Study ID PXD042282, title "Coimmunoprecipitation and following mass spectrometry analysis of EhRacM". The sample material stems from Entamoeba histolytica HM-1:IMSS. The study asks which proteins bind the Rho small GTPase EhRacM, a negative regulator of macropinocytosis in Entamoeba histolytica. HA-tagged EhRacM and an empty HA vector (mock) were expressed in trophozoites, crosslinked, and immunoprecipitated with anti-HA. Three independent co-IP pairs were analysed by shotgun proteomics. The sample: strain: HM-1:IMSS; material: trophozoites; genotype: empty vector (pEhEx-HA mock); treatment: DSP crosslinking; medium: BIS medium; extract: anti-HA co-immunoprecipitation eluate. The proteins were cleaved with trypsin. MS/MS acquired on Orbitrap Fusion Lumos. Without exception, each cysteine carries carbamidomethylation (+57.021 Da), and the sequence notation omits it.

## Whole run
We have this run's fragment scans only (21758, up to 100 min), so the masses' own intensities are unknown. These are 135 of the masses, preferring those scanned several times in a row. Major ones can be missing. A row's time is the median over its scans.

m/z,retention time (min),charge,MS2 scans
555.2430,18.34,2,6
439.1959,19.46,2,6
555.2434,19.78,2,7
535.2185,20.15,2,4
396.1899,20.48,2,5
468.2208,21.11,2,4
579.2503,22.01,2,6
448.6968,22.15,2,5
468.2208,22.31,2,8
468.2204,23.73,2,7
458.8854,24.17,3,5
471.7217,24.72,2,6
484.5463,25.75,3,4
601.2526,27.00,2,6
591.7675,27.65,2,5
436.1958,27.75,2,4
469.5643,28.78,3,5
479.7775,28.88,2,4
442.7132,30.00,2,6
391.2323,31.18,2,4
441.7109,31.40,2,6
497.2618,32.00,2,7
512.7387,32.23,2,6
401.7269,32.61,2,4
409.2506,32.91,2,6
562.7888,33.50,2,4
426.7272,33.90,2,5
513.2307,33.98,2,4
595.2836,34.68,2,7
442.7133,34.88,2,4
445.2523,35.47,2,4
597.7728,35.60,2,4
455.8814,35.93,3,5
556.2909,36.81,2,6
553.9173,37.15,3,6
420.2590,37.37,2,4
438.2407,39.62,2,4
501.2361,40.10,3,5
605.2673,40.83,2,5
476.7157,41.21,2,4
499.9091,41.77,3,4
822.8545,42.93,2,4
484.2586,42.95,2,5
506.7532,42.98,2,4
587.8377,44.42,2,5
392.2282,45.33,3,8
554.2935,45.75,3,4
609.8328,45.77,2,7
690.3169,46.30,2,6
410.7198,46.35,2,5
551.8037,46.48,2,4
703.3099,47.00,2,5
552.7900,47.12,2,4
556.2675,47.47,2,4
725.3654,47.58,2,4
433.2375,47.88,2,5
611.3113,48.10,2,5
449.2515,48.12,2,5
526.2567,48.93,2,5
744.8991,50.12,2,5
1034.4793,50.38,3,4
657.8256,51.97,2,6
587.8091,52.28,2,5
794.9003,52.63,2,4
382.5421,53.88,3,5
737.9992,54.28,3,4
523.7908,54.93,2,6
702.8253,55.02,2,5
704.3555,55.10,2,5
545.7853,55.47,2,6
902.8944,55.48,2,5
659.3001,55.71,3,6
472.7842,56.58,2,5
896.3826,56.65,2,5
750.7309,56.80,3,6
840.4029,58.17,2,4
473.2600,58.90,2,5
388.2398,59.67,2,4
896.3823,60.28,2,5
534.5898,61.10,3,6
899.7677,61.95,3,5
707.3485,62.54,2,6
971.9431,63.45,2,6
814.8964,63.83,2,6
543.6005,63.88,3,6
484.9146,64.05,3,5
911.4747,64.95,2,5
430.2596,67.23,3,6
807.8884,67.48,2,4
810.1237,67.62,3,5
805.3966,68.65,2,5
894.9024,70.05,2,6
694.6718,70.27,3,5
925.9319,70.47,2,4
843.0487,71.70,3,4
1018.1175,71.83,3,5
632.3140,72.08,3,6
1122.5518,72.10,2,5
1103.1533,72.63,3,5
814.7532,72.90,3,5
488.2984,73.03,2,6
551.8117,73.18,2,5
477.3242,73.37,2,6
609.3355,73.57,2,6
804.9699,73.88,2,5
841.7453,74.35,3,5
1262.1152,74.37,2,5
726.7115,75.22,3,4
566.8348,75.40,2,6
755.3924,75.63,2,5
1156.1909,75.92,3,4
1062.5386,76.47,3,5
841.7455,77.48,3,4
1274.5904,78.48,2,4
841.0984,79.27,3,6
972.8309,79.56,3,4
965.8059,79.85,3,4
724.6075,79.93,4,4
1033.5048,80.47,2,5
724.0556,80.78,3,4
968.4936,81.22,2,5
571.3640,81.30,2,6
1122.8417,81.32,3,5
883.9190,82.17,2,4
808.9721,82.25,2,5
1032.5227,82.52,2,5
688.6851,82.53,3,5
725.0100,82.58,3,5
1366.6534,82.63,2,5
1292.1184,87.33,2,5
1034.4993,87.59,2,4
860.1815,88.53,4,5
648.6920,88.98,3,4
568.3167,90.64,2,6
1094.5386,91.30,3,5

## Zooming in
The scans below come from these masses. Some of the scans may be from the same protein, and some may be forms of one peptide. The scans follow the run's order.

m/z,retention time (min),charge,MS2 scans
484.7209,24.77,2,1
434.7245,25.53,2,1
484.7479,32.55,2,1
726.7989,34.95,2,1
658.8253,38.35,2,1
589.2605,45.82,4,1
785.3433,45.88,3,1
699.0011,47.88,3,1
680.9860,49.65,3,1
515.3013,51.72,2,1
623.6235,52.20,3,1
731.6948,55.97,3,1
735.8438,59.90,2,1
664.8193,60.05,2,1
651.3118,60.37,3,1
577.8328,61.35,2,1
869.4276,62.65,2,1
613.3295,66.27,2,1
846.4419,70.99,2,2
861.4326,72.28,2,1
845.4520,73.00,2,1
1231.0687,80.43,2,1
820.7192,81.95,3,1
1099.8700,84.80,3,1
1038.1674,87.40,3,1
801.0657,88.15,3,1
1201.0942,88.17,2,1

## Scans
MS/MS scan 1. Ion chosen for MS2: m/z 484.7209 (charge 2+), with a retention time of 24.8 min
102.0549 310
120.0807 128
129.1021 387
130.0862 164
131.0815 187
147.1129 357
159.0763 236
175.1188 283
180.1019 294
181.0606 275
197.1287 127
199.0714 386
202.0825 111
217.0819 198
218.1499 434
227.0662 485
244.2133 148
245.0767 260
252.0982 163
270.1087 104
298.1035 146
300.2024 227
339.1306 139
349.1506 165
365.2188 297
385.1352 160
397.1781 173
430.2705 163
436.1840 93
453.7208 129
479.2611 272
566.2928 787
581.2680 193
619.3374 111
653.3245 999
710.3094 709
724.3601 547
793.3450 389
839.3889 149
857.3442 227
Top hit: EDASSNFAK
Posterior probability: 99%
Source protein: Tubulin alpha chain (A-TUB, P31017)
Matched peaks: 653.3245 is y6; 566.2928 is y5; 724.3601 is y7; 227.0662 is b2-H2O; 218.1499 is y2; 129.1021 is y1-H2O; 147.1129 is y1; 102.0549 is a1; 365.2188 is y3; 479.2611 is y4; 245.0767 is b2; 159.0763 is internal AS; 217.0819 is a2; 131.0815 is internal AS-CO; 349.1506 is internal SNF; 130.0862 is y1-NH3; 385.1352 is b4-H2O; 839.3889 is y8; 298.1035 is b3-H2O; 120.0807 is imm F; 202.0825 is internal SN; 436.1840 is internal SSNF

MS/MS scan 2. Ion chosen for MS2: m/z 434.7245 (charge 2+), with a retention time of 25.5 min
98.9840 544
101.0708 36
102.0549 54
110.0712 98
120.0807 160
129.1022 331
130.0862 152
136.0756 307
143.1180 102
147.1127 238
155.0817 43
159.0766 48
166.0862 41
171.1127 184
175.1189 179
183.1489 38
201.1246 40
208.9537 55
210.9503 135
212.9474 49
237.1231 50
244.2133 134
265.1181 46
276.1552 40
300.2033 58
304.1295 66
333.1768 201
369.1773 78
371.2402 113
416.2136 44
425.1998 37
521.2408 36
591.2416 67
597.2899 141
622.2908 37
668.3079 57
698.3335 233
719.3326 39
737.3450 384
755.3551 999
Top hit: IGTYTGEK
Posterior probability: 99%
Source protein: Alpha-actinin (EHI_178080, C4M561)
Matched peaks: 755.3551 is y7; 737.3450 is y7-H2O; 129.1022 is y1-H2O; 136.0756 is imm Y; 147.1127 is y1; 698.3335 is y6; 333.1768 is y3; 171.1127 is b2; 130.0862 is y1-NH3; 597.2899 is y5; 143.1180 is a2; 369.1773 is y7-H2O++; 102.0549 is imm E; 237.1231 is internal TY-CO; 159.0766 is internal GT; 265.1181 is internal TY; 416.2136 is y4-H2O; 276.1552 is y2

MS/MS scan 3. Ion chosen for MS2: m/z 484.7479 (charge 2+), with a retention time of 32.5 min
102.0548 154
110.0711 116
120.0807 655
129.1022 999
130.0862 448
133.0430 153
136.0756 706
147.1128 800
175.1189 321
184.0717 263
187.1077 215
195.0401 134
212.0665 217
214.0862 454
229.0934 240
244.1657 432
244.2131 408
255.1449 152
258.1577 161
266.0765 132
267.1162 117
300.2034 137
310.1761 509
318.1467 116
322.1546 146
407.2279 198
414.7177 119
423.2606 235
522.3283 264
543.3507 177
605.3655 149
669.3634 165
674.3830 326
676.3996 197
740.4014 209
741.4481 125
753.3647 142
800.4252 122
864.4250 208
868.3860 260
Top hit: NNAM(ox)VLYK
Posterior probability: 99%
Source protein: Lipid phosphate phosphatase, putative (EHI_176830, C4MB00)
Matched peaks: 129.1022 is y1-H2O; 147.1128 is y1; 136.0756 is imm Y; 310.1761 is y2; 130.0862 is y1-NH3; 522.3283 is y4; 229.0934 is b2; 423.2606 is y3; 212.0665 is b2-NH3; 740.4014 is y6; 676.3996 is y6-CH4SO; 669.3634 is y5; 605.3655 is y5-CH4SO; 318.1467 is internal AM(ox)V

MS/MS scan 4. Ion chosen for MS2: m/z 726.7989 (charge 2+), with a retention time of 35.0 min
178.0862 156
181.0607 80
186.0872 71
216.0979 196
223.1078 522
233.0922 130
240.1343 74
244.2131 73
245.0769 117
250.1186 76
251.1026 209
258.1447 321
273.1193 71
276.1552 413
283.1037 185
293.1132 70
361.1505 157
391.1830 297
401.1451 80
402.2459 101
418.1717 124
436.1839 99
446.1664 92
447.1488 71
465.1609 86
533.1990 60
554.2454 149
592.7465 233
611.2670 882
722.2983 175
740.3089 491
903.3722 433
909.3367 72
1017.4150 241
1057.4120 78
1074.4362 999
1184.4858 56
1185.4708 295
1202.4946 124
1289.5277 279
Top hit: YSQGNYEGYDEK
Posterior probability: 99%
Source protein: Alpha-actinin (EHI_178080, C4M561)
Matched peaks: 1074.4362 is y9; 611.2670 is y5; 223.1078 is a2; 740.3089 is y6; 903.3722 is y7; 276.1552 is y2; 258.1447 is y2-H2O; 391.1830 is y3; 1185.4708 is y10-NH3; 1289.5277 is y11; 1017.4150 is y8; 592.7465 is y10-H2O++; 251.1026 is b2; 216.0979 is internal SQ; 722.2983 is y6-H2O; 361.1505 is b3-H2O; 554.2454 is y4; 233.0922 is b2-H2O; 1202.4946 is y10; 418.1717 is b4-H2O; 245.0769 is internal DE; 436.1839 is b4; 465.1609 is internal EGYD; 1057.4120 is y9-NH3; 186.0872 is internal QG; 273.1193 is internal SQG; 293.1132 is internal YE; 533.1990 is b5-NH3; 1184.4858 is y10-H2O

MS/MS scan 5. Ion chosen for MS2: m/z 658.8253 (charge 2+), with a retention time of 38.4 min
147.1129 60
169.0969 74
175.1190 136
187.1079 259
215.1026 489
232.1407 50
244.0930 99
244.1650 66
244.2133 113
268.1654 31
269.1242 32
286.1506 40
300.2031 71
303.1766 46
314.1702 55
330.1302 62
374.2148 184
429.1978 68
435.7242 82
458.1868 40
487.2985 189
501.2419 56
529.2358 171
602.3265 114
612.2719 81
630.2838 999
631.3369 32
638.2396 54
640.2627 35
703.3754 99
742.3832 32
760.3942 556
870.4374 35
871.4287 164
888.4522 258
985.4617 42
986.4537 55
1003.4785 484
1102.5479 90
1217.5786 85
Top hit: VDVDQGTDIAQR
Posterior probability: 99%
Source protein: Thioredoxin, putative (EHI_042900, C4M658)
Matched peaks: 760.3942 is y7; 215.1026 is b2; 1003.4785 is y9; 187.1079 is a2; 888.4522 is y8; 487.2985 is y4; 374.2148 is y3; 871.4287 is y8-NH3; 175.1190 is y1; 602.3265 is y5; 703.3754 is y6; 244.0930 is internal DQ; 1102.5479 is y10; 1217.5786 is y11; 435.7242 is y8-H2O++; 429.1978 is b4; 330.1302 is internal DVD; 314.1702 is b3; 986.4537 is y9-NH3; 303.1766 is y2; 985.4617 is y9-H2O; 286.1506 is y2-NH3; 458.1868 is internal DVDQ; 870.4374 is y8-H2O; 742.3832 is y7-H2O

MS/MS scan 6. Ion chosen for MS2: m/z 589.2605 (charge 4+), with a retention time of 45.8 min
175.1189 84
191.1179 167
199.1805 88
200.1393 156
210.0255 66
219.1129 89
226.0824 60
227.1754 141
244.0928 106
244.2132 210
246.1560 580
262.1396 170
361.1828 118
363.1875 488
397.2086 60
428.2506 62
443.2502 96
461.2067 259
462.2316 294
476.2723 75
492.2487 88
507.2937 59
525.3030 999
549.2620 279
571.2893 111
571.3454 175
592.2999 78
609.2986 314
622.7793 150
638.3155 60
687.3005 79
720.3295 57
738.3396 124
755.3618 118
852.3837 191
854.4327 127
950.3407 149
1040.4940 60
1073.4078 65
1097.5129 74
Top hit: AFVHHYVGEGM(ox)EENEFTDAR
Posterior probability: 99%
Source protein: Tubulin alpha chain (A-TUB, P31017)
Matched peaks: 246.1560 is y2; 609.2986 is y5; 462.2316 is y4; 549.2620 is b10++; 852.3837 is y7; 191.1179 is a2; 622.7793 is b11++; 854.4327 is b7; 738.3396 is y6; 361.1828 is y3; 755.3618 is b6; 244.0928 is internal EN; 219.1129 is b2; 175.1189 is y1; 687.3005 is b12++; 592.2999 is b5; 1097.5129 is b10; 1040.4940 is b9; 226.0824 is internal EN-H2O; 720.3295 is y6-H2O

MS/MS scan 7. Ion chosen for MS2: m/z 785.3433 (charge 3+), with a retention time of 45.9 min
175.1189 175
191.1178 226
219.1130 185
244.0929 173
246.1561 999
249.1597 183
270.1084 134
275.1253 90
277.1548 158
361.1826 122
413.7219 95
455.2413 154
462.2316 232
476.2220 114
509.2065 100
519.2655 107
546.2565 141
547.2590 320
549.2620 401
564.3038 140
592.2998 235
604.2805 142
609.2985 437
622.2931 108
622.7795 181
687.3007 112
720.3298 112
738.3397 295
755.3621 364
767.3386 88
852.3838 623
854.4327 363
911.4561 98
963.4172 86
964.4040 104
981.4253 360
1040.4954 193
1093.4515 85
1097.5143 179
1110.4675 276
The same neutral mass as scan 6, at another charge and at about the same time. Recurring here: that scan's b12++, y1, y2, y3, y4, y5, y6 and y7.
Top hit: AFVHHYVGEGM(ox)EENEFTDAR
Posterior probability: 99%
Source protein: Tubulin alpha chain (A-TUB, P31017)
Matched peaks: 246.1561 is y2; 852.3838 is y7; 609.2985 is y5; 549.2620 is b10++; 755.3621 is b6; 854.4327 is b7; 981.4253 is y8; 738.3397 is y6; 1110.4675 is y9; 592.2998 is b5; 462.2316 is y4; 191.1178 is a2; 1040.4954 is b9; 219.1130 is b2; 622.7795 is b11++; 1097.5143 is b10; 175.1189 is y1; 244.0929 is internal EN; 455.2413 is b4; 564.3038 is a5; 361.1826 is y3; 687.3007 is b12++; 720.3298 is y6-H2O; 964.4040 is y8-NH3; 911.4561 is b8; 275.1253 is internal HH; 963.4172 is y8-H2O; 1093.4515 is y9-NH3

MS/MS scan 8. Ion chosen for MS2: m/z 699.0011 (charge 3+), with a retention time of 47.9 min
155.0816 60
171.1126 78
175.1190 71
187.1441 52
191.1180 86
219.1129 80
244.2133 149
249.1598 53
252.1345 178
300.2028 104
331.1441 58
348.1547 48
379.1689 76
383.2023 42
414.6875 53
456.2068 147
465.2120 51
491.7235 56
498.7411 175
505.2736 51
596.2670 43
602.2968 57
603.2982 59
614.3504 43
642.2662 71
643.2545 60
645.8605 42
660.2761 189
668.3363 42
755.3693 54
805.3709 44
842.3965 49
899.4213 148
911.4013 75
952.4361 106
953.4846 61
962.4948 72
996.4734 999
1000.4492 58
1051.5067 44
Top hit: CGINSQPATAVPGSSYASTAR
Posterior probability: 99%
Source protein: Tubulin alpha chain (A-TUB, P31017)
Matched peaks: 996.4734 is y10; 660.2761 is b6; 498.7411 is y10++; 899.4213 is y9; 171.1126 is internal GI; 911.4013 is b9-H2O; 175.1190 is y1; 642.2662 is b6-H2O; 155.0816 is internal PG; 643.2545 is b6-NH3; 1000.4492 is b10; 331.1441 is b3; 755.3693 is y7; 505.2736 is y5; 842.3965 is y8; 668.3363 is y6

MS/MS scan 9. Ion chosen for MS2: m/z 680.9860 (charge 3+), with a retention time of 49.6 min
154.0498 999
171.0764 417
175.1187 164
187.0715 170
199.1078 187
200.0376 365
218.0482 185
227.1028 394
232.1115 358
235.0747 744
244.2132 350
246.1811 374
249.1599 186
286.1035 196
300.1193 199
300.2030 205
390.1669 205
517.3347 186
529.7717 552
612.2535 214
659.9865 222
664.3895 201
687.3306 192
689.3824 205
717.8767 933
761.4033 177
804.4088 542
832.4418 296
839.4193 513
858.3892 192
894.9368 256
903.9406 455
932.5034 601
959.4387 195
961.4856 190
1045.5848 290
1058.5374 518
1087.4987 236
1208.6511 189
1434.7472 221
Top hit: EENIFHEHTSEVERER
Posterior probability: 55%
Source protein: DNA-directed DNA polymerase (EHI_196700, C4MAM5), if the peptide is right
Matched peaks: 175.1187 is y1

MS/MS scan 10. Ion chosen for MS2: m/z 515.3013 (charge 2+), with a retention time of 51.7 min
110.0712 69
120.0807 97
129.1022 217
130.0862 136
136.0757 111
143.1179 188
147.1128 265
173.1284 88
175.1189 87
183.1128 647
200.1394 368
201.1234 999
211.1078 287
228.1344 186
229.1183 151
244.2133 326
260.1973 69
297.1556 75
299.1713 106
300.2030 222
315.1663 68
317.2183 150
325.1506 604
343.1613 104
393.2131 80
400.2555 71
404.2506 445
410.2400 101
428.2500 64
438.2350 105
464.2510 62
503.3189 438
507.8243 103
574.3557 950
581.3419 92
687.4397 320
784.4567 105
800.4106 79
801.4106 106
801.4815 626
Top hit: EVNLAVSGIK
Posterior probability: 99%
Source protein: Tubulin alpha chain (A-TUB, P31017)
Matched peaks: 201.1234 is a2; 574.3557 is y6; 801.4815 is y8; 325.1506 is b3-H2O; 404.2506 is y4; 503.3189 is y5; 200.1394 is internal NL-CO; 687.4397 is y7; 211.1078 is b2-H2O; 147.1128 is y1; 129.1022 is y1-H2O; 228.1344 is internal NL; 229.1183 is b2; 317.2183 is y3; 130.0862 is y1-NH3; 299.1713 is internal NLA; 438.2350 is b4-H2O; 784.4567 is y8-NH3; 343.1613 is b3; 260.1973 is y2; 315.1663 is a3

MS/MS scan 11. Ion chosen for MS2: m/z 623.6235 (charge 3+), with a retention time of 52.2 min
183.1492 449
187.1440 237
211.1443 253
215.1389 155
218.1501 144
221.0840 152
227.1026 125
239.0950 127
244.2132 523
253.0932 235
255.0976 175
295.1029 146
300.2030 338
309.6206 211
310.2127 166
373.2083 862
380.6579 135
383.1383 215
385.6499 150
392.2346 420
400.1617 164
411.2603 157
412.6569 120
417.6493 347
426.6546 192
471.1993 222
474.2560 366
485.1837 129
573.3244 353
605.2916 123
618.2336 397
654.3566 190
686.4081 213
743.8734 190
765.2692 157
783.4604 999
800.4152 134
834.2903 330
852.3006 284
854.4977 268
Top hit: DHFAM(ox)M(ox)SYAPIVTPEK
Posterior probability: 99%
Source protein: Tubulin alpha chain (A-TUB, P31017)
Matched peaks: 783.4604 is y7; 373.2083 is y3; 183.1492 is internal PI-CO; 392.2346 is y7++; 618.2336 is b5; 474.2560 is y4; 573.3244 is y5; 417.6493 is b7-H2O++; 834.2903 is b7-H2O; 852.3006 is b7; 854.4977 is y8; 211.1443 is internal PI; 253.0932 is b2; 471.1993 is b4; 383.1383 is b6++; 686.4081 is y6; 309.6206 is b5++; 426.6546 is b7++; 310.2127 is internal PIV; 400.1617 is b3; 765.2692 is b6; 411.2603 is internal PIVT; 227.1026 is internal PE

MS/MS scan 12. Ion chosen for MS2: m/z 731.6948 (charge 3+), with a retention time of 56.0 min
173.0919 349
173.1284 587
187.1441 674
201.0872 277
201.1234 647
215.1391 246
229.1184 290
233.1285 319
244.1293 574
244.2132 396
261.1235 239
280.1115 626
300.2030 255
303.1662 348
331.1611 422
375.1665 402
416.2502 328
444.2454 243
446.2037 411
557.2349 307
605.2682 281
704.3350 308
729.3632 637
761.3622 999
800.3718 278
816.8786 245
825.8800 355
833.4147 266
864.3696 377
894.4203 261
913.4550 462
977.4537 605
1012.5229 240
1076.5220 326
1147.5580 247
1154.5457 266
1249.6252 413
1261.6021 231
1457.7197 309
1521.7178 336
Top hit: LSSGVVEPYNAVLNTHAM(ox)M(ox)K
Posterior probability: 90%
Source protein: Tubulin alpha chain (A-TUB, P31017)
Matched peaks: 761.3622 is y13++; 201.1234 is b2; 729.3632 is y13-CH4SO++; 977.4537 is y8; 173.1284 is a2; 244.1293 is internal SGV; 913.4550 is y8-CH4SO; 331.1611 is internal SSGV; 446.2037 is internal PYNA; 375.1665 is internal PYN; 864.3696 is y7; 825.8800 is y14++; 1521.7178 is y13; 416.2502 is a5; 1076.5220 is y9; 1457.7197 is y13-CH4SO; 800.3718 is y7-CH4SO; 1147.5580 is y10; 816.8786 is y14-H2O++; 444.2454 is b5; 1012.5229 is y9-CH4SO; 1261.6021 is y11

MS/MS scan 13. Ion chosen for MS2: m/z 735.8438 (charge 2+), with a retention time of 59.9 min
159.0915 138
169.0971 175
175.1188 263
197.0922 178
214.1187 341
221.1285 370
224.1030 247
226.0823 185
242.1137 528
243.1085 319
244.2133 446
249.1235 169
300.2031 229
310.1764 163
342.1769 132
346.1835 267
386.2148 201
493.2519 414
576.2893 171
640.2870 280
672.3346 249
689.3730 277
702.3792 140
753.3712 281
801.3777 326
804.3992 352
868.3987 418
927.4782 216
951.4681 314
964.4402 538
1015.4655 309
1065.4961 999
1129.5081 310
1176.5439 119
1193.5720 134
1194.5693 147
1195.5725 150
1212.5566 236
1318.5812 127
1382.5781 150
Top hit: VNQNFDLM(ox)FGNR
Posterior probability: 99%
Source protein: a variant or close relative of Tubulin alpha chain (A-TUB, P31017)
Matched peaks: 868.3987 is y7; 493.2519 is y4; 804.3992 is y7-CH4SO; 214.1187 is b2; 951.4681 is y8-CH4SO; 1129.5081 is y9; 1015.4655 is y8; 753.3712 is y6; 640.2870 is y5; 689.3730 is y6-CH4SO; 346.1835 is y3; 175.1188 is y1; 197.0922 is b2-NH3; 576.2893 is y5-CH4SO; 1195.5725 is y10-CH4SO 2nd isotope; 1194.5693 is y10-CH4SO isotope; 1193.5720 is y10-CH4SO; 342.1769 is b3

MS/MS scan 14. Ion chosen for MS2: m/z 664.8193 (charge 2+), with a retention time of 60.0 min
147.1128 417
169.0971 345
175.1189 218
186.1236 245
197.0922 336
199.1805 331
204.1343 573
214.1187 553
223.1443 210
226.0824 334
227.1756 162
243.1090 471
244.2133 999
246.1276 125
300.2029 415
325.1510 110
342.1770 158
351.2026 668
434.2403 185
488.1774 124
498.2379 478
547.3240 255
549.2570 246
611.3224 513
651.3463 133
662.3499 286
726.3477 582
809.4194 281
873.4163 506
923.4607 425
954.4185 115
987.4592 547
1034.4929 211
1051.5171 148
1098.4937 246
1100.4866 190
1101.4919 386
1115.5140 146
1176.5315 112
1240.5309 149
Top hit: VNQNFDLM(ox)FGK
Posterior probability: 99%
Source protein: Tubulin alpha chain (A-TUB, P31017)
Matched peaks: 351.2026 is y3; 726.3477 is y6; 204.1343 is y2; 214.1187 is b2; 987.4592 is y8; 611.3224 is y5; 873.4163 is y7; 498.2379 is y4; 243.1090 is internal NQ; 923.4607 is y8-CH4SO; 147.1128 is y1; 197.0922 is b2-NH3; 662.3499 is y6-CH4SO; 809.4194 is y7-CH4SO; 547.3240 is y5-CH4SO; 1098.4937 is y9-NH3; 549.2570 is y9-H2O++; 186.1236 is a2; 434.2403 is y4-CH4SO; 342.1770 is b3; 1051.5171 is y9-CH4SO; 1115.5140 is y9; 325.1510 is b3-NH3

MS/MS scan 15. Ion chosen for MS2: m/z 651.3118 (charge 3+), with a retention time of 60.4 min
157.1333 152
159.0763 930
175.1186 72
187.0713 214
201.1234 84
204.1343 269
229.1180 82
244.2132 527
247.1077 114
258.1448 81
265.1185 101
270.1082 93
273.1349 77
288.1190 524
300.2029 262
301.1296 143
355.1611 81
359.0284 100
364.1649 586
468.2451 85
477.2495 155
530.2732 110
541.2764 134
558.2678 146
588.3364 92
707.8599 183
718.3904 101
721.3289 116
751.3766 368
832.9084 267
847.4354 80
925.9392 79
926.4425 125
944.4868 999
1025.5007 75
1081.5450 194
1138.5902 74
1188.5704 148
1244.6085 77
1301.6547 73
Top hit: TGEYSGLYHPEQLICGK
Posterior probability: 99%
Source protein: a variant or close relative of Tubulin alpha chain (A-TUB, P31017)
Matched peaks: 944.4868 is y8; 159.0763 is b2; 364.1649 is y3; 288.1190 is b3; 751.3766 is y13++; 204.1343 is y2; 832.9084 is y14++; 187.0713 is internal GE; 1081.5450 is y9; 707.8599 is y12++; 477.2495 is y4; 301.1296 is internal YH; 541.2764 is y9++; 926.4425 is y16++ isotope; 718.3904 is y6; 270.1082 is b3-H2O; 468.2451 is internal PEQL; 258.1448 is internal SGL; 355.1611 is internal PEQ; 847.4354 is y7; 925.9392 is y16++; 1244.6085 is y10; 273.1349 is internal YH-CO

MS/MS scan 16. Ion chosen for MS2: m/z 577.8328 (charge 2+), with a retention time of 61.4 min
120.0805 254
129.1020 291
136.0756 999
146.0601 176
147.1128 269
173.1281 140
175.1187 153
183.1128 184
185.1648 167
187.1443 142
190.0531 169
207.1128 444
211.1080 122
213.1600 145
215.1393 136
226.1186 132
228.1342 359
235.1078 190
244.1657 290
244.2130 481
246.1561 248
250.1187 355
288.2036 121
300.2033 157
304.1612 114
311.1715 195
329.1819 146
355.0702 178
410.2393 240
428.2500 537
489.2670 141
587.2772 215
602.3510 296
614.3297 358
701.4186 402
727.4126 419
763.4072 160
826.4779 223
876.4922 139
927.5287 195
Top hit: LNTVIWPSPK
Posterior probability: 99%
Source protein: Tubulin alpha chain (A-TUB, P31017)
Matched peaks: 428.2500 is b4; 727.4126 is b6; 228.1342 is b2; 614.3297 is y5; 129.1020 is y1-H2O; 244.1657 is y2; 147.1128 is y1; 410.2393 is b4-H2O; 826.4779 is y7; 311.1715 is b3-H2O; 927.5287 is y8; 329.1819 is b3; 211.1080 is b2-NH3

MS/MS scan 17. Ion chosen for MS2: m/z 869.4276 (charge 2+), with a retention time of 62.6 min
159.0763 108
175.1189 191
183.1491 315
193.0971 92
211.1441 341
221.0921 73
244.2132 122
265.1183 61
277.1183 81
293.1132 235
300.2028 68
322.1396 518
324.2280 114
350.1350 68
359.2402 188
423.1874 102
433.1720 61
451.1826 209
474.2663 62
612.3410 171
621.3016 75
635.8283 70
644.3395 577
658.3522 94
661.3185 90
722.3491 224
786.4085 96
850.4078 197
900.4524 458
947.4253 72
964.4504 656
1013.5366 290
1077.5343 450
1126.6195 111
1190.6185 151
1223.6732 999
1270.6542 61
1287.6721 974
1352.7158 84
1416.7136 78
Top hit: TGYEPLLNQTM(ox)DAIR
Posterior probability: 99%
Source protein: Tubulin alpha chain (A-TUB, P31017)
Matched peaks: 1223.6732 is y11-CH4SO; 1287.6721 is y11; 964.4504 is y8; 644.3395 is y11++; 322.1396 is b3; 900.4524 is y8-CH4SO; 1077.5343 is y9; 211.1441 is internal PL; 183.1491 is internal PL-CO; 1013.5366 is y9-CH4SO; 293.1132 is internal YE; 722.3491 is y6; 451.1826 is b4; 850.4078 is y7; 175.1189 is y1; 359.2402 is y3; 612.3410 is y11-CH4SO++; 1190.6185 is y10; 324.2280 is internal PLL; 1126.6195 is y10-CH4SO; 159.0763 is b2; 423.1874 is a4; 786.4085 is y7-CH4SO; 658.3522 is y6-CH4SO; 193.0971 is internal GY-CO; 661.3185 is b6; 1352.7158 is y12-CH4SO; 1416.7136 is y12; 621.3016 is y5; 221.0921 is internal GY; 947.4253 is y8-NH3; 635.8283 is y11-NH3++; 350.1350 is internal GYE; 474.2663 is y4; 265.1183 is internal YE-CO; 1270.6542 is y11-NH3; 433.1720 is b4-H2O

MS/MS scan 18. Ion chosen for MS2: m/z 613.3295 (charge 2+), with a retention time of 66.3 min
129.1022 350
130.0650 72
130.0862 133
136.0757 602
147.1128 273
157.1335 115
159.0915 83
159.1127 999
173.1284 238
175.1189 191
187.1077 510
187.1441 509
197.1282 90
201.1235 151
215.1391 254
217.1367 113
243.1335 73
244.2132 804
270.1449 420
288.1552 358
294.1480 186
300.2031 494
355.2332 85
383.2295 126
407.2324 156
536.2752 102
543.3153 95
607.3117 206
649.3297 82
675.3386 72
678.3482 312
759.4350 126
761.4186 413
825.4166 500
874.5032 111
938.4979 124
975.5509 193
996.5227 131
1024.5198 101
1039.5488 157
Top hit: SVTLFAAELM(ox)K
Posterior probability: 99%
Source protein: Alpha-actinin (EHI_178080, C4M561)
Matched peaks: 159.1127 is a2; 187.1077 is b2; 187.1441 is internal TL-CO; 825.4166 is y7; 270.1449 is b3-H2O; 761.4186 is y7-CH4SO; 288.1552 is b3; 129.1022 is y1-H2O; 678.3482 is y6; 147.1128 is y1; 215.1391 is internal TL; 173.1284 is internal VT-CO; 607.3117 is y5; 975.5509 is y9-CH4SO; 294.1480 is y2; 1039.5488 is y9; 407.2324 is y3; 201.1235 is internal VT; 130.0862 is y1-NH3; 383.2295 is b4-H2O; 938.4979 is y8; 874.5032 is y8-CH4SO; 536.2752 is y4; 543.3153 is y5-CH4SO; 197.1282 is internal TL-H2O; 243.1335 is internal EL

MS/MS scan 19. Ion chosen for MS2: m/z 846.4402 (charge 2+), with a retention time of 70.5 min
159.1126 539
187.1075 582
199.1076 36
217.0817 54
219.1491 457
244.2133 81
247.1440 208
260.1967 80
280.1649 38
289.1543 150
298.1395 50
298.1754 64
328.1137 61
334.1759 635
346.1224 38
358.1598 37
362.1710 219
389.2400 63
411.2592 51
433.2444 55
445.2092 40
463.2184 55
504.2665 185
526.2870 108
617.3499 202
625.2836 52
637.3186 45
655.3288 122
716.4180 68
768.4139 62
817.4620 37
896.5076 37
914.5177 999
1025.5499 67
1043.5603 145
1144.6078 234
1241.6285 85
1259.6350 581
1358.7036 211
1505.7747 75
Top hit: SVFVDTEPTVIDEIK
Posterior probability: 99%
Source protein: a variant or close relative of Tubulin alpha chain (A-TUB, P31017)
Matched peaks: 914.5177 is y8; 334.1759 is b3; 187.1075 is b2; 1259.6350 is y11; 159.1126 is a2; 219.1491 is internal VF-CO; 1144.6078 is y10; 362.1710 is internal FVD; 1358.7036 is y12; 247.1440 is internal VF; 617.3499 is y5; 504.2665 is y4; 1043.5603 is y9; 655.3288 is internal PTVIDE; 526.2870 is internal PTVID; 1241.6285 is y11-H2O; 260.1967 is y2; 1505.7747 is y13; 716.4180 is y6; 1025.5499 is y9-H2O; 298.1754 is internal PTV; 389.2400 is y3; 328.1137 is internal DTE-H2O; 463.2184 is internal FVDT; 433.2444 is b4; 217.0817 is internal DT; 411.2592 is internal PTVI; 280.1649 is internal PTV-H2O; 346.1224 is internal DTE; 358.1598 is internal IDE; 896.5076 is y8-H2O; 817.4620 is y7; 199.1076 is internal PT

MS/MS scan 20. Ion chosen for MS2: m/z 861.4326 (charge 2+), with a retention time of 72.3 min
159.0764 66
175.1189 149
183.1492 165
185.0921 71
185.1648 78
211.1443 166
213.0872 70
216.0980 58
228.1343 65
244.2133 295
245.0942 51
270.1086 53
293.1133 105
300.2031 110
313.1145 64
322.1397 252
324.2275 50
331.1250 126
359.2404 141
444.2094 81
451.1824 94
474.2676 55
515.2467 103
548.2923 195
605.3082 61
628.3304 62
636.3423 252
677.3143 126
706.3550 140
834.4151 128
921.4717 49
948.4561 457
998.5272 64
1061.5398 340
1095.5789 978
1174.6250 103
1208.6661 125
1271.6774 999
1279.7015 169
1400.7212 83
Against scan 17, the neutral mass is about 15.99 Da lighter. Shared peaks include scan 17's b2, b3, b4, y1, y3 and y4. Shifted by that mass: that scan's y5 to 605.3082, y6 to 706.3550, y7 to 834.4151, y8 to 948.4561, y9 to 1061.5398.
Top hit: TGYEPLLNQTMDAIR
Posterior probability: 99%
Source protein: Tubulin alpha chain (A-TUB, P31017)
Matched peaks: 1271.6774 is y11; 948.4561 is y8; 1061.5398 is y9; 322.1397 is b3; 636.3423 is y11++; 211.1443 is internal PL; 183.1492 is internal PL-CO; 175.1189 is y1; 359.2404 is y3; 706.3550 is y6; 834.4151 is y7; 293.1133 is internal YE; 1174.6250 is y10; 451.1824 is b4; 1400.7212 is y12; 159.0764 is b2; 228.1343 is internal LN; 605.3082 is y5; 474.2676 is y4; 324.2275 is internal PLL
Probable co-eluting peptide: DTNIALPPIGLQEADR [z=2] - 331.1250 is b3; 444.2094 is b4; 515.2467 is b5; 628.3304 is b6; 998.5272 is y9; 1095.5789 is y10; 1208.6661 is y11; 1279.7015 is y12

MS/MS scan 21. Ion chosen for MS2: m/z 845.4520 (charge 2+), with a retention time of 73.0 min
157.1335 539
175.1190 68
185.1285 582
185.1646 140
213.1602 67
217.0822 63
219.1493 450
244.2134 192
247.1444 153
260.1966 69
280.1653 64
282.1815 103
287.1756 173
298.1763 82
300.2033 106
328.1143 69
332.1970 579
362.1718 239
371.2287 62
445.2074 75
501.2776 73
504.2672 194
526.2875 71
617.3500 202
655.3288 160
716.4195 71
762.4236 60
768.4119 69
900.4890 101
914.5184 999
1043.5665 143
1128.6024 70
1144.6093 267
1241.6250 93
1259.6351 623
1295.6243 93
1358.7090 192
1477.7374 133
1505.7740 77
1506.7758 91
Top hit: AIFVDTEPTVIDEIK
Posterior probability: 99%
Source protein: Tubulin alpha chain (A-TUB, P31017)
Matched peaks: 914.5184 is y8; 1259.6351 is y11; 185.1285 is b2; 332.1970 is b3; 157.1335 is a2; 219.1493 is internal FV-CO; 1144.6093 is y10; 362.1718 is internal FVD; 617.3500 is y5; 504.2672 is y4; 1358.7090 is y12; 655.3288 is internal PTVIDE; 247.1444 is internal FV; 1043.5665 is y9; 185.1646 is internal VI-CO; 1241.6250 is y11-H2O; 1506.7758 is y13 isotope; 298.1763 is internal PTV; 1505.7740 is y13; 526.2875 is internal PTVID; 716.4195 is y6; 260.1966 is y2; 213.1602 is internal VI; 280.1653 is internal PTV-H2O; 217.0822 is internal DT; 371.2287 is y3-H2O

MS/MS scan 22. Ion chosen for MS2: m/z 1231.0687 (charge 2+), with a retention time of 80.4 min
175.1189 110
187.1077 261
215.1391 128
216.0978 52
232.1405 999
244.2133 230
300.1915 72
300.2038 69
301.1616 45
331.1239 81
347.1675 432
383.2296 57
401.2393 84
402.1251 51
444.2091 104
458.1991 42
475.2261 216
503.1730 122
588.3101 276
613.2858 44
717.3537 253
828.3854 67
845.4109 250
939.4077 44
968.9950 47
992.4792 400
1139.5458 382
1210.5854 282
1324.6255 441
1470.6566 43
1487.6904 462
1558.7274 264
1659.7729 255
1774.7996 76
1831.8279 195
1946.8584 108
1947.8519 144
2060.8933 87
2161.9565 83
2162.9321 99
Top hit: SVITNDGDTAYNAFFQELQN(deam)GR
Posterior probability: 99%
Source protein: a variant or close relative of Tubulin alpha chain (A-TUB, P31017)
Matched peaks: 232.1405 is y2; 1487.6904 is y12; 1324.6255 is y11; 347.1675 is y3; 992.4792 is y8; 1139.5458 is y9; 1210.5854 is y10; 588.3101 is y5; 1558.7274 is y13; 187.1077 is b2; 1659.7729 is y14; 717.3537 is y6; 845.4109 is y7; 475.2261 is y4; 1831.8279 is y16; 1947.8519 is y17 isotope; 215.1391 is internal IT; 175.1189 is y1; 1946.8584 is y17; 444.2091 is internal ITND; 2060.8933 is y18; 401.2393 is b4; 2161.9565 is y19; 331.1239 is internal TND; 1774.7996 is y15; 300.1915 is b3; 828.3854 is y7-NH3; 383.2296 is b4-H2O; 216.0978 is internal TN; 402.1251 is internal NDGD; 613.2858 is b6-NH3; 1470.6566 is y12-NH3; 458.1991 is y4-NH3

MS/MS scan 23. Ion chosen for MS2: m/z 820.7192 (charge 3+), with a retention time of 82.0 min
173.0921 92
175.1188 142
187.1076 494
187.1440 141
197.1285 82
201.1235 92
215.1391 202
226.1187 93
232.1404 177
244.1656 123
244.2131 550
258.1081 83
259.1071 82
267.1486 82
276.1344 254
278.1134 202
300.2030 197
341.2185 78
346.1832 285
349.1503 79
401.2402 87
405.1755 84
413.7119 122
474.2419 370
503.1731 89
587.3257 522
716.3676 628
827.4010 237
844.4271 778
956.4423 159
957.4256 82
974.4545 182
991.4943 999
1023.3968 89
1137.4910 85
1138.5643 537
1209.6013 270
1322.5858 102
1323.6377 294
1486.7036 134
Compared with scan 22, this peptide measures about 0.99 Da lighter. Recurring here: scan 22's b2, b4, y1 and y2. Moved by the same mass: scan 22's y3 to 346.1832, y4 to 474.2419, y5 to 587.3257, y6 to 716.3676, y7 to 844.4271.
Top hit: SVITNDGDTAYNAFFQELQNGR
Posterior probability: 99%
Source protein: a variant or close relative of Tubulin alpha chain (A-TUB, P31017)
Matched peaks: 991.4943 is y8; 844.4271 is y7; 716.3676 is y6; 1138.5643 is y9; 587.3257 is y5; 187.1076 is b2; 474.2419 is y4; 1323.6377 is y11; 346.1832 is y3; 1209.6013 is y10; 276.1344 is internal FQ; 827.4010 is y7-NH3; 215.1391 is internal IT; 278.1134 is internal YN; 232.1404 is y2; 175.1188 is y1; 187.1440 is internal IT-CO; 1486.7036 is y12; 413.7119 is y7-H2O++; 1322.5858 is b13; 173.0921 is internal TA; 401.2402 is b4; 405.1755 is internal FQE; 258.1081 is internal QE; 197.1285 is internal IT-H2O; 349.1503 is internal AYN

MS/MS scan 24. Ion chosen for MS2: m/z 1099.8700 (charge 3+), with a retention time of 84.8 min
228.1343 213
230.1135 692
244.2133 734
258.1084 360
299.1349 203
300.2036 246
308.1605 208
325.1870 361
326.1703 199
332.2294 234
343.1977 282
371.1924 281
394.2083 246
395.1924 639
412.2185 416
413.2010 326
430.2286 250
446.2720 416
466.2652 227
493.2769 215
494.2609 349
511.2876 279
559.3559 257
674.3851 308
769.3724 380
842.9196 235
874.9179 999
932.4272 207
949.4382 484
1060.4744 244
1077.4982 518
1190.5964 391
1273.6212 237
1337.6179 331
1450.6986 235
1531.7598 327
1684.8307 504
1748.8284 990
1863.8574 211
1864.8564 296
Top hit: QTLSVQELTSSLFDPNSLM(ox)IQCDDINKGK
Posterior probability: 99%
Source protein: Tubulin alpha chain (A-TUB, P31017)
Matched peaks: 874.9179 is y15++; 1748.8284 is y15; 230.1135 is b2; 1077.4982 is y9; 1684.8307 is y15-CH4SO; 949.4382 is y8; 412.2185 is b4-H2O; 446.2720 is y4; 769.3724 is y13++; 325.1870 is b3-H2O; 258.1084 is internal QE; 1337.6179 is y11; 1531.7598 is b14-H2O; 413.2010 is b4-NH3; 674.3851 is y6; 1864.8564 is y16 isotope; 343.1977 is b3; 371.1924 is internal QEL; 511.2876 is b5-H2O; 559.3559 is y5; 430.2286 is b4; 1060.4744 is y9-NH3; 1273.6212 is y11-CH4SO; 1450.6986 is y12; 842.9196 is y15-CH4SO++; 332.2294 is y3; 228.1343 is internal VQ; 1863.8574 is y16; 932.4272 is y16++; 299.1349 is internal PNS; 326.1703 is b3-NH3

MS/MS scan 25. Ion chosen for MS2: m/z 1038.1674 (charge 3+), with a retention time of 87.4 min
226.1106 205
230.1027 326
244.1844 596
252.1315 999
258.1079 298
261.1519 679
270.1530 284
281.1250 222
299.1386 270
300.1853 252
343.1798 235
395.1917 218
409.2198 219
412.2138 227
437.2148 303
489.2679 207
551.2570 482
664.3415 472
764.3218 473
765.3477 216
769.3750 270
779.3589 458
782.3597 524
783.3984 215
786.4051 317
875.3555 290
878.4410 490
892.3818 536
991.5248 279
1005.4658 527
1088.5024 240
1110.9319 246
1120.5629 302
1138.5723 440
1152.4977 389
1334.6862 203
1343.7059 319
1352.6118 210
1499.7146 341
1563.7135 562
Against scan 24, this peptide measures about 185.11 Da lighter. Shifted by that mass: scan 24's y6 to 489.2679 (y4 here), y8 to 764.3218 (y6 here), y9 to 892.3818 (y7 here), y11 to 1152.4977 (y9 here), y15 to 1563.7135 (y13 here).
Top hit: QTLSVQELTSSLFDPNSLM(ox)IQCDDINK
Posterior probability: 90%
Source protein: Tubulin alpha chain (A-TUB, P31017)
Matched peaks: 261.1519 is y2; 1563.7135 is y13; 892.3818 is y7; 1005.4658 is y8; 782.3597 is y13++; 764.3218 is y6; 1152.4977 is y9; 1499.7146 is y13-CH4SO; 786.4051 is b7; 875.3555 is y7-NH3; 769.3750 is b7-NH3; 1088.5024 is y9-CH4SO; 412.2138 is b4-H2O; 1352.6118 is y11; 489.2679 is y4

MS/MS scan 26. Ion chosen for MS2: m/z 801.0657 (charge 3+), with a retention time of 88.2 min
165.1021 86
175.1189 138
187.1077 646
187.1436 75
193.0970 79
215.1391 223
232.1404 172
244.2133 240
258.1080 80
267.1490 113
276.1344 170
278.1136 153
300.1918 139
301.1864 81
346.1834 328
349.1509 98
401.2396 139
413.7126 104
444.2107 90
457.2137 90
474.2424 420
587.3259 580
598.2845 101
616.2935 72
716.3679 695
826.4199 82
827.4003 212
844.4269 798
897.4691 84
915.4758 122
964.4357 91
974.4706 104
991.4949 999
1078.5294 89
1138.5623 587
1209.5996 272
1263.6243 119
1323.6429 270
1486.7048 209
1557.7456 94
Top hit: SVITGGIDTAYNAFFQELQNGR
Posterior probability: 99%
Source protein: Tubulin alpha chain (A-TUB, P31017)
Matched peaks: 991.4949 is y8; 716.3679 is y6; 187.1077 is b2; 1138.5623 is y9; 587.3259 is y5; 474.2424 is y4; 346.1834 is y3; 1209.5996 is y10; 1323.6429 is y11; 215.1391 is internal IT; 827.4003 is y7-NH3; 1486.7048 is y12; 232.1404 is y2; 276.1344 is internal FQ; 278.1136 is internal YN; 300.1918 is b3; 401.2396 is b4; 175.1189 is y1; 915.4758 is b10; 1263.6243 is b13; 413.7126 is y7-H2O++; 974.4706 is y8-NH3; 349.1509 is internal AYN; 1557.7456 is b15; 457.2137 is y4-NH3; 897.4691 is b10-H2O; 258.1080 is internal QE; 187.1436 is internal IT-CO

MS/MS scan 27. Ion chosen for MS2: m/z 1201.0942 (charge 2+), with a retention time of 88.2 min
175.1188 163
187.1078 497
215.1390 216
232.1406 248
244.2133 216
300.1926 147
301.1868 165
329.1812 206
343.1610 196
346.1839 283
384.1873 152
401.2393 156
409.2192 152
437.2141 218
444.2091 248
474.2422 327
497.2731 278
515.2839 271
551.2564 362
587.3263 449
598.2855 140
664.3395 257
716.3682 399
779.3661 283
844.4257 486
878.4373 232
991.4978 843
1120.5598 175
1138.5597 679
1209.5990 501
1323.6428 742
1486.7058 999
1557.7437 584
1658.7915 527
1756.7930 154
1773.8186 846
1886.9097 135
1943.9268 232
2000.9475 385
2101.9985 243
The same neutral mass as scan 26, at another charge and at about the same time. The peaks in common include scan 26's y4, y5, y6, y8, y9, y10, y11 and y12.
Top hit: SVITGGIDTAYNAFFQELQNGR
Posterior probability: 99%
Source protein: Tubulin alpha chain (A-TUB, P31017)
Matched peaks: 1486.7058 is y12; 1773.8186 is y15; 991.4978 is y8; 1323.6428 is y11; 1138.5597 is y9; 1658.7915 is y14; 1209.5990 is y10; 187.1078 is b2; 587.3263 is y5; 716.3682 is y6; 2000.9475 is y18; 474.2422 is y4; 346.1839 is y3; 497.2731 is b6-H2O; 515.2839 is b6; 232.1406 is y2; 2101.9985 is y19; 1943.9268 is y17; 215.1390 is internal IT; 329.1812 is internal ITGG; 343.1610 is internal GGID; 1120.5598 is y9-H2O; 175.1188 is y1; 401.2393 is b4; 1756.7930 is y15-NH3; 300.1926 is b3; 1886.9097 is y16

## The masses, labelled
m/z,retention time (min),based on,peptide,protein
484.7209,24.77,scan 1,EDASSNFAK,A-TUB
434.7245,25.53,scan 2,IGTYTGEK,Alpha-actinin (C4M561)
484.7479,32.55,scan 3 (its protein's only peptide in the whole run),NNAM(ox)VLYK,"Lipid phosphate phosphatase, putative (C4MB00) (rests on one peptide)"
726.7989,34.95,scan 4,YSQGNYEGYDEK,Alpha-actinin (C4M561)
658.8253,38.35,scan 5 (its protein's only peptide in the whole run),VDVDQGTDIAQR,"Thioredoxin, putative (C4M658) (rests on one peptide)"
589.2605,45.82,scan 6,AFVHHYVGEGM(ox)EENEFTDAR,A-TUB
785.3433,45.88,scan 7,AFVHHYVGEGM(ox)EENEFTDAR,A-TUB
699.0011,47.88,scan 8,CGINSQPATAVPGSSYASTAR,A-TUB
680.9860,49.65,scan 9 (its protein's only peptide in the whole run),EENIFHEHTSEVERER (uncertain),"DNA-directed DNA polymerase (C4MAM5), if the peptide is right (rests on one peptide)"
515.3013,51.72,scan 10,EVNLAVSGIK,A-TUB
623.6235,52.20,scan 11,DHFAM(ox)M(ox)SYAPIVTPEK,A-TUB
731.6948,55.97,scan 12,LSSGVVEPYNAVLNTHAM(ox)M(ox)K,A-TUB
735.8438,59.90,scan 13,VNQNFDLM(ox)FGNR,a variant or close relative of A-TUB
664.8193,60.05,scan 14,VNQNFDLM(ox)FGK,A-TUB
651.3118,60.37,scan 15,TGEYSGLYHPEQLICGK,a variant or close relative of A-TUB
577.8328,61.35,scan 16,LNTVIWPSPK,A-TUB
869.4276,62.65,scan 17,TGYEPLLNQTM(ox)DAIR,A-TUB
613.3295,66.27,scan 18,SVTLFAAELM(ox)K,Alpha-actinin (C4M561)
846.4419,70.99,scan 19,SVFVDTEPTVIDEIK,a variant or close relative of A-TUB
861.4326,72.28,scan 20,TGYEPLLNQTMDAIR,A-TUB
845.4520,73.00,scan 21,AIFVDTEPTVIDEIK,A-TUB
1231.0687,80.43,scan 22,SVITNDGDTAYNAFFQELQN(deam)GR,a variant or close relative of A-TUB
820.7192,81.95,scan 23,SVITNDGDTAYNAFFQELQNGR,a variant or close relative of A-TUB
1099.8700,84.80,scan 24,QTLSVQELTSSLFDPNSLM(ox)IQCDDINKGK,A-TUB
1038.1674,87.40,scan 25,QTLSVQELTSSLFDPNSLM(ox)IQCDDINK,A-TUB
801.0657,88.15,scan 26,SVITGGIDTAYNAFFQELQNGR,A-TUB
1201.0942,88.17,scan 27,SVITGGIDTAYNAFFQELQNGR,A-TUB

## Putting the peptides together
- Scans 1, 6, 7, 8, 10, 11, 12, 13, 14, 15, 16, 17, 19, 20, 21, 22, 23, 24, 25, 26 and 27: 17 peptides of Tubulin alpha chain (A-TUB, P31017) or of its close relatives.
- Scans 2, 4 and 18: 3 peptides of Alpha-actinin (EHI_178080, C4M561). These scans cover residues 95-117 and 227-234 of its 387 residues.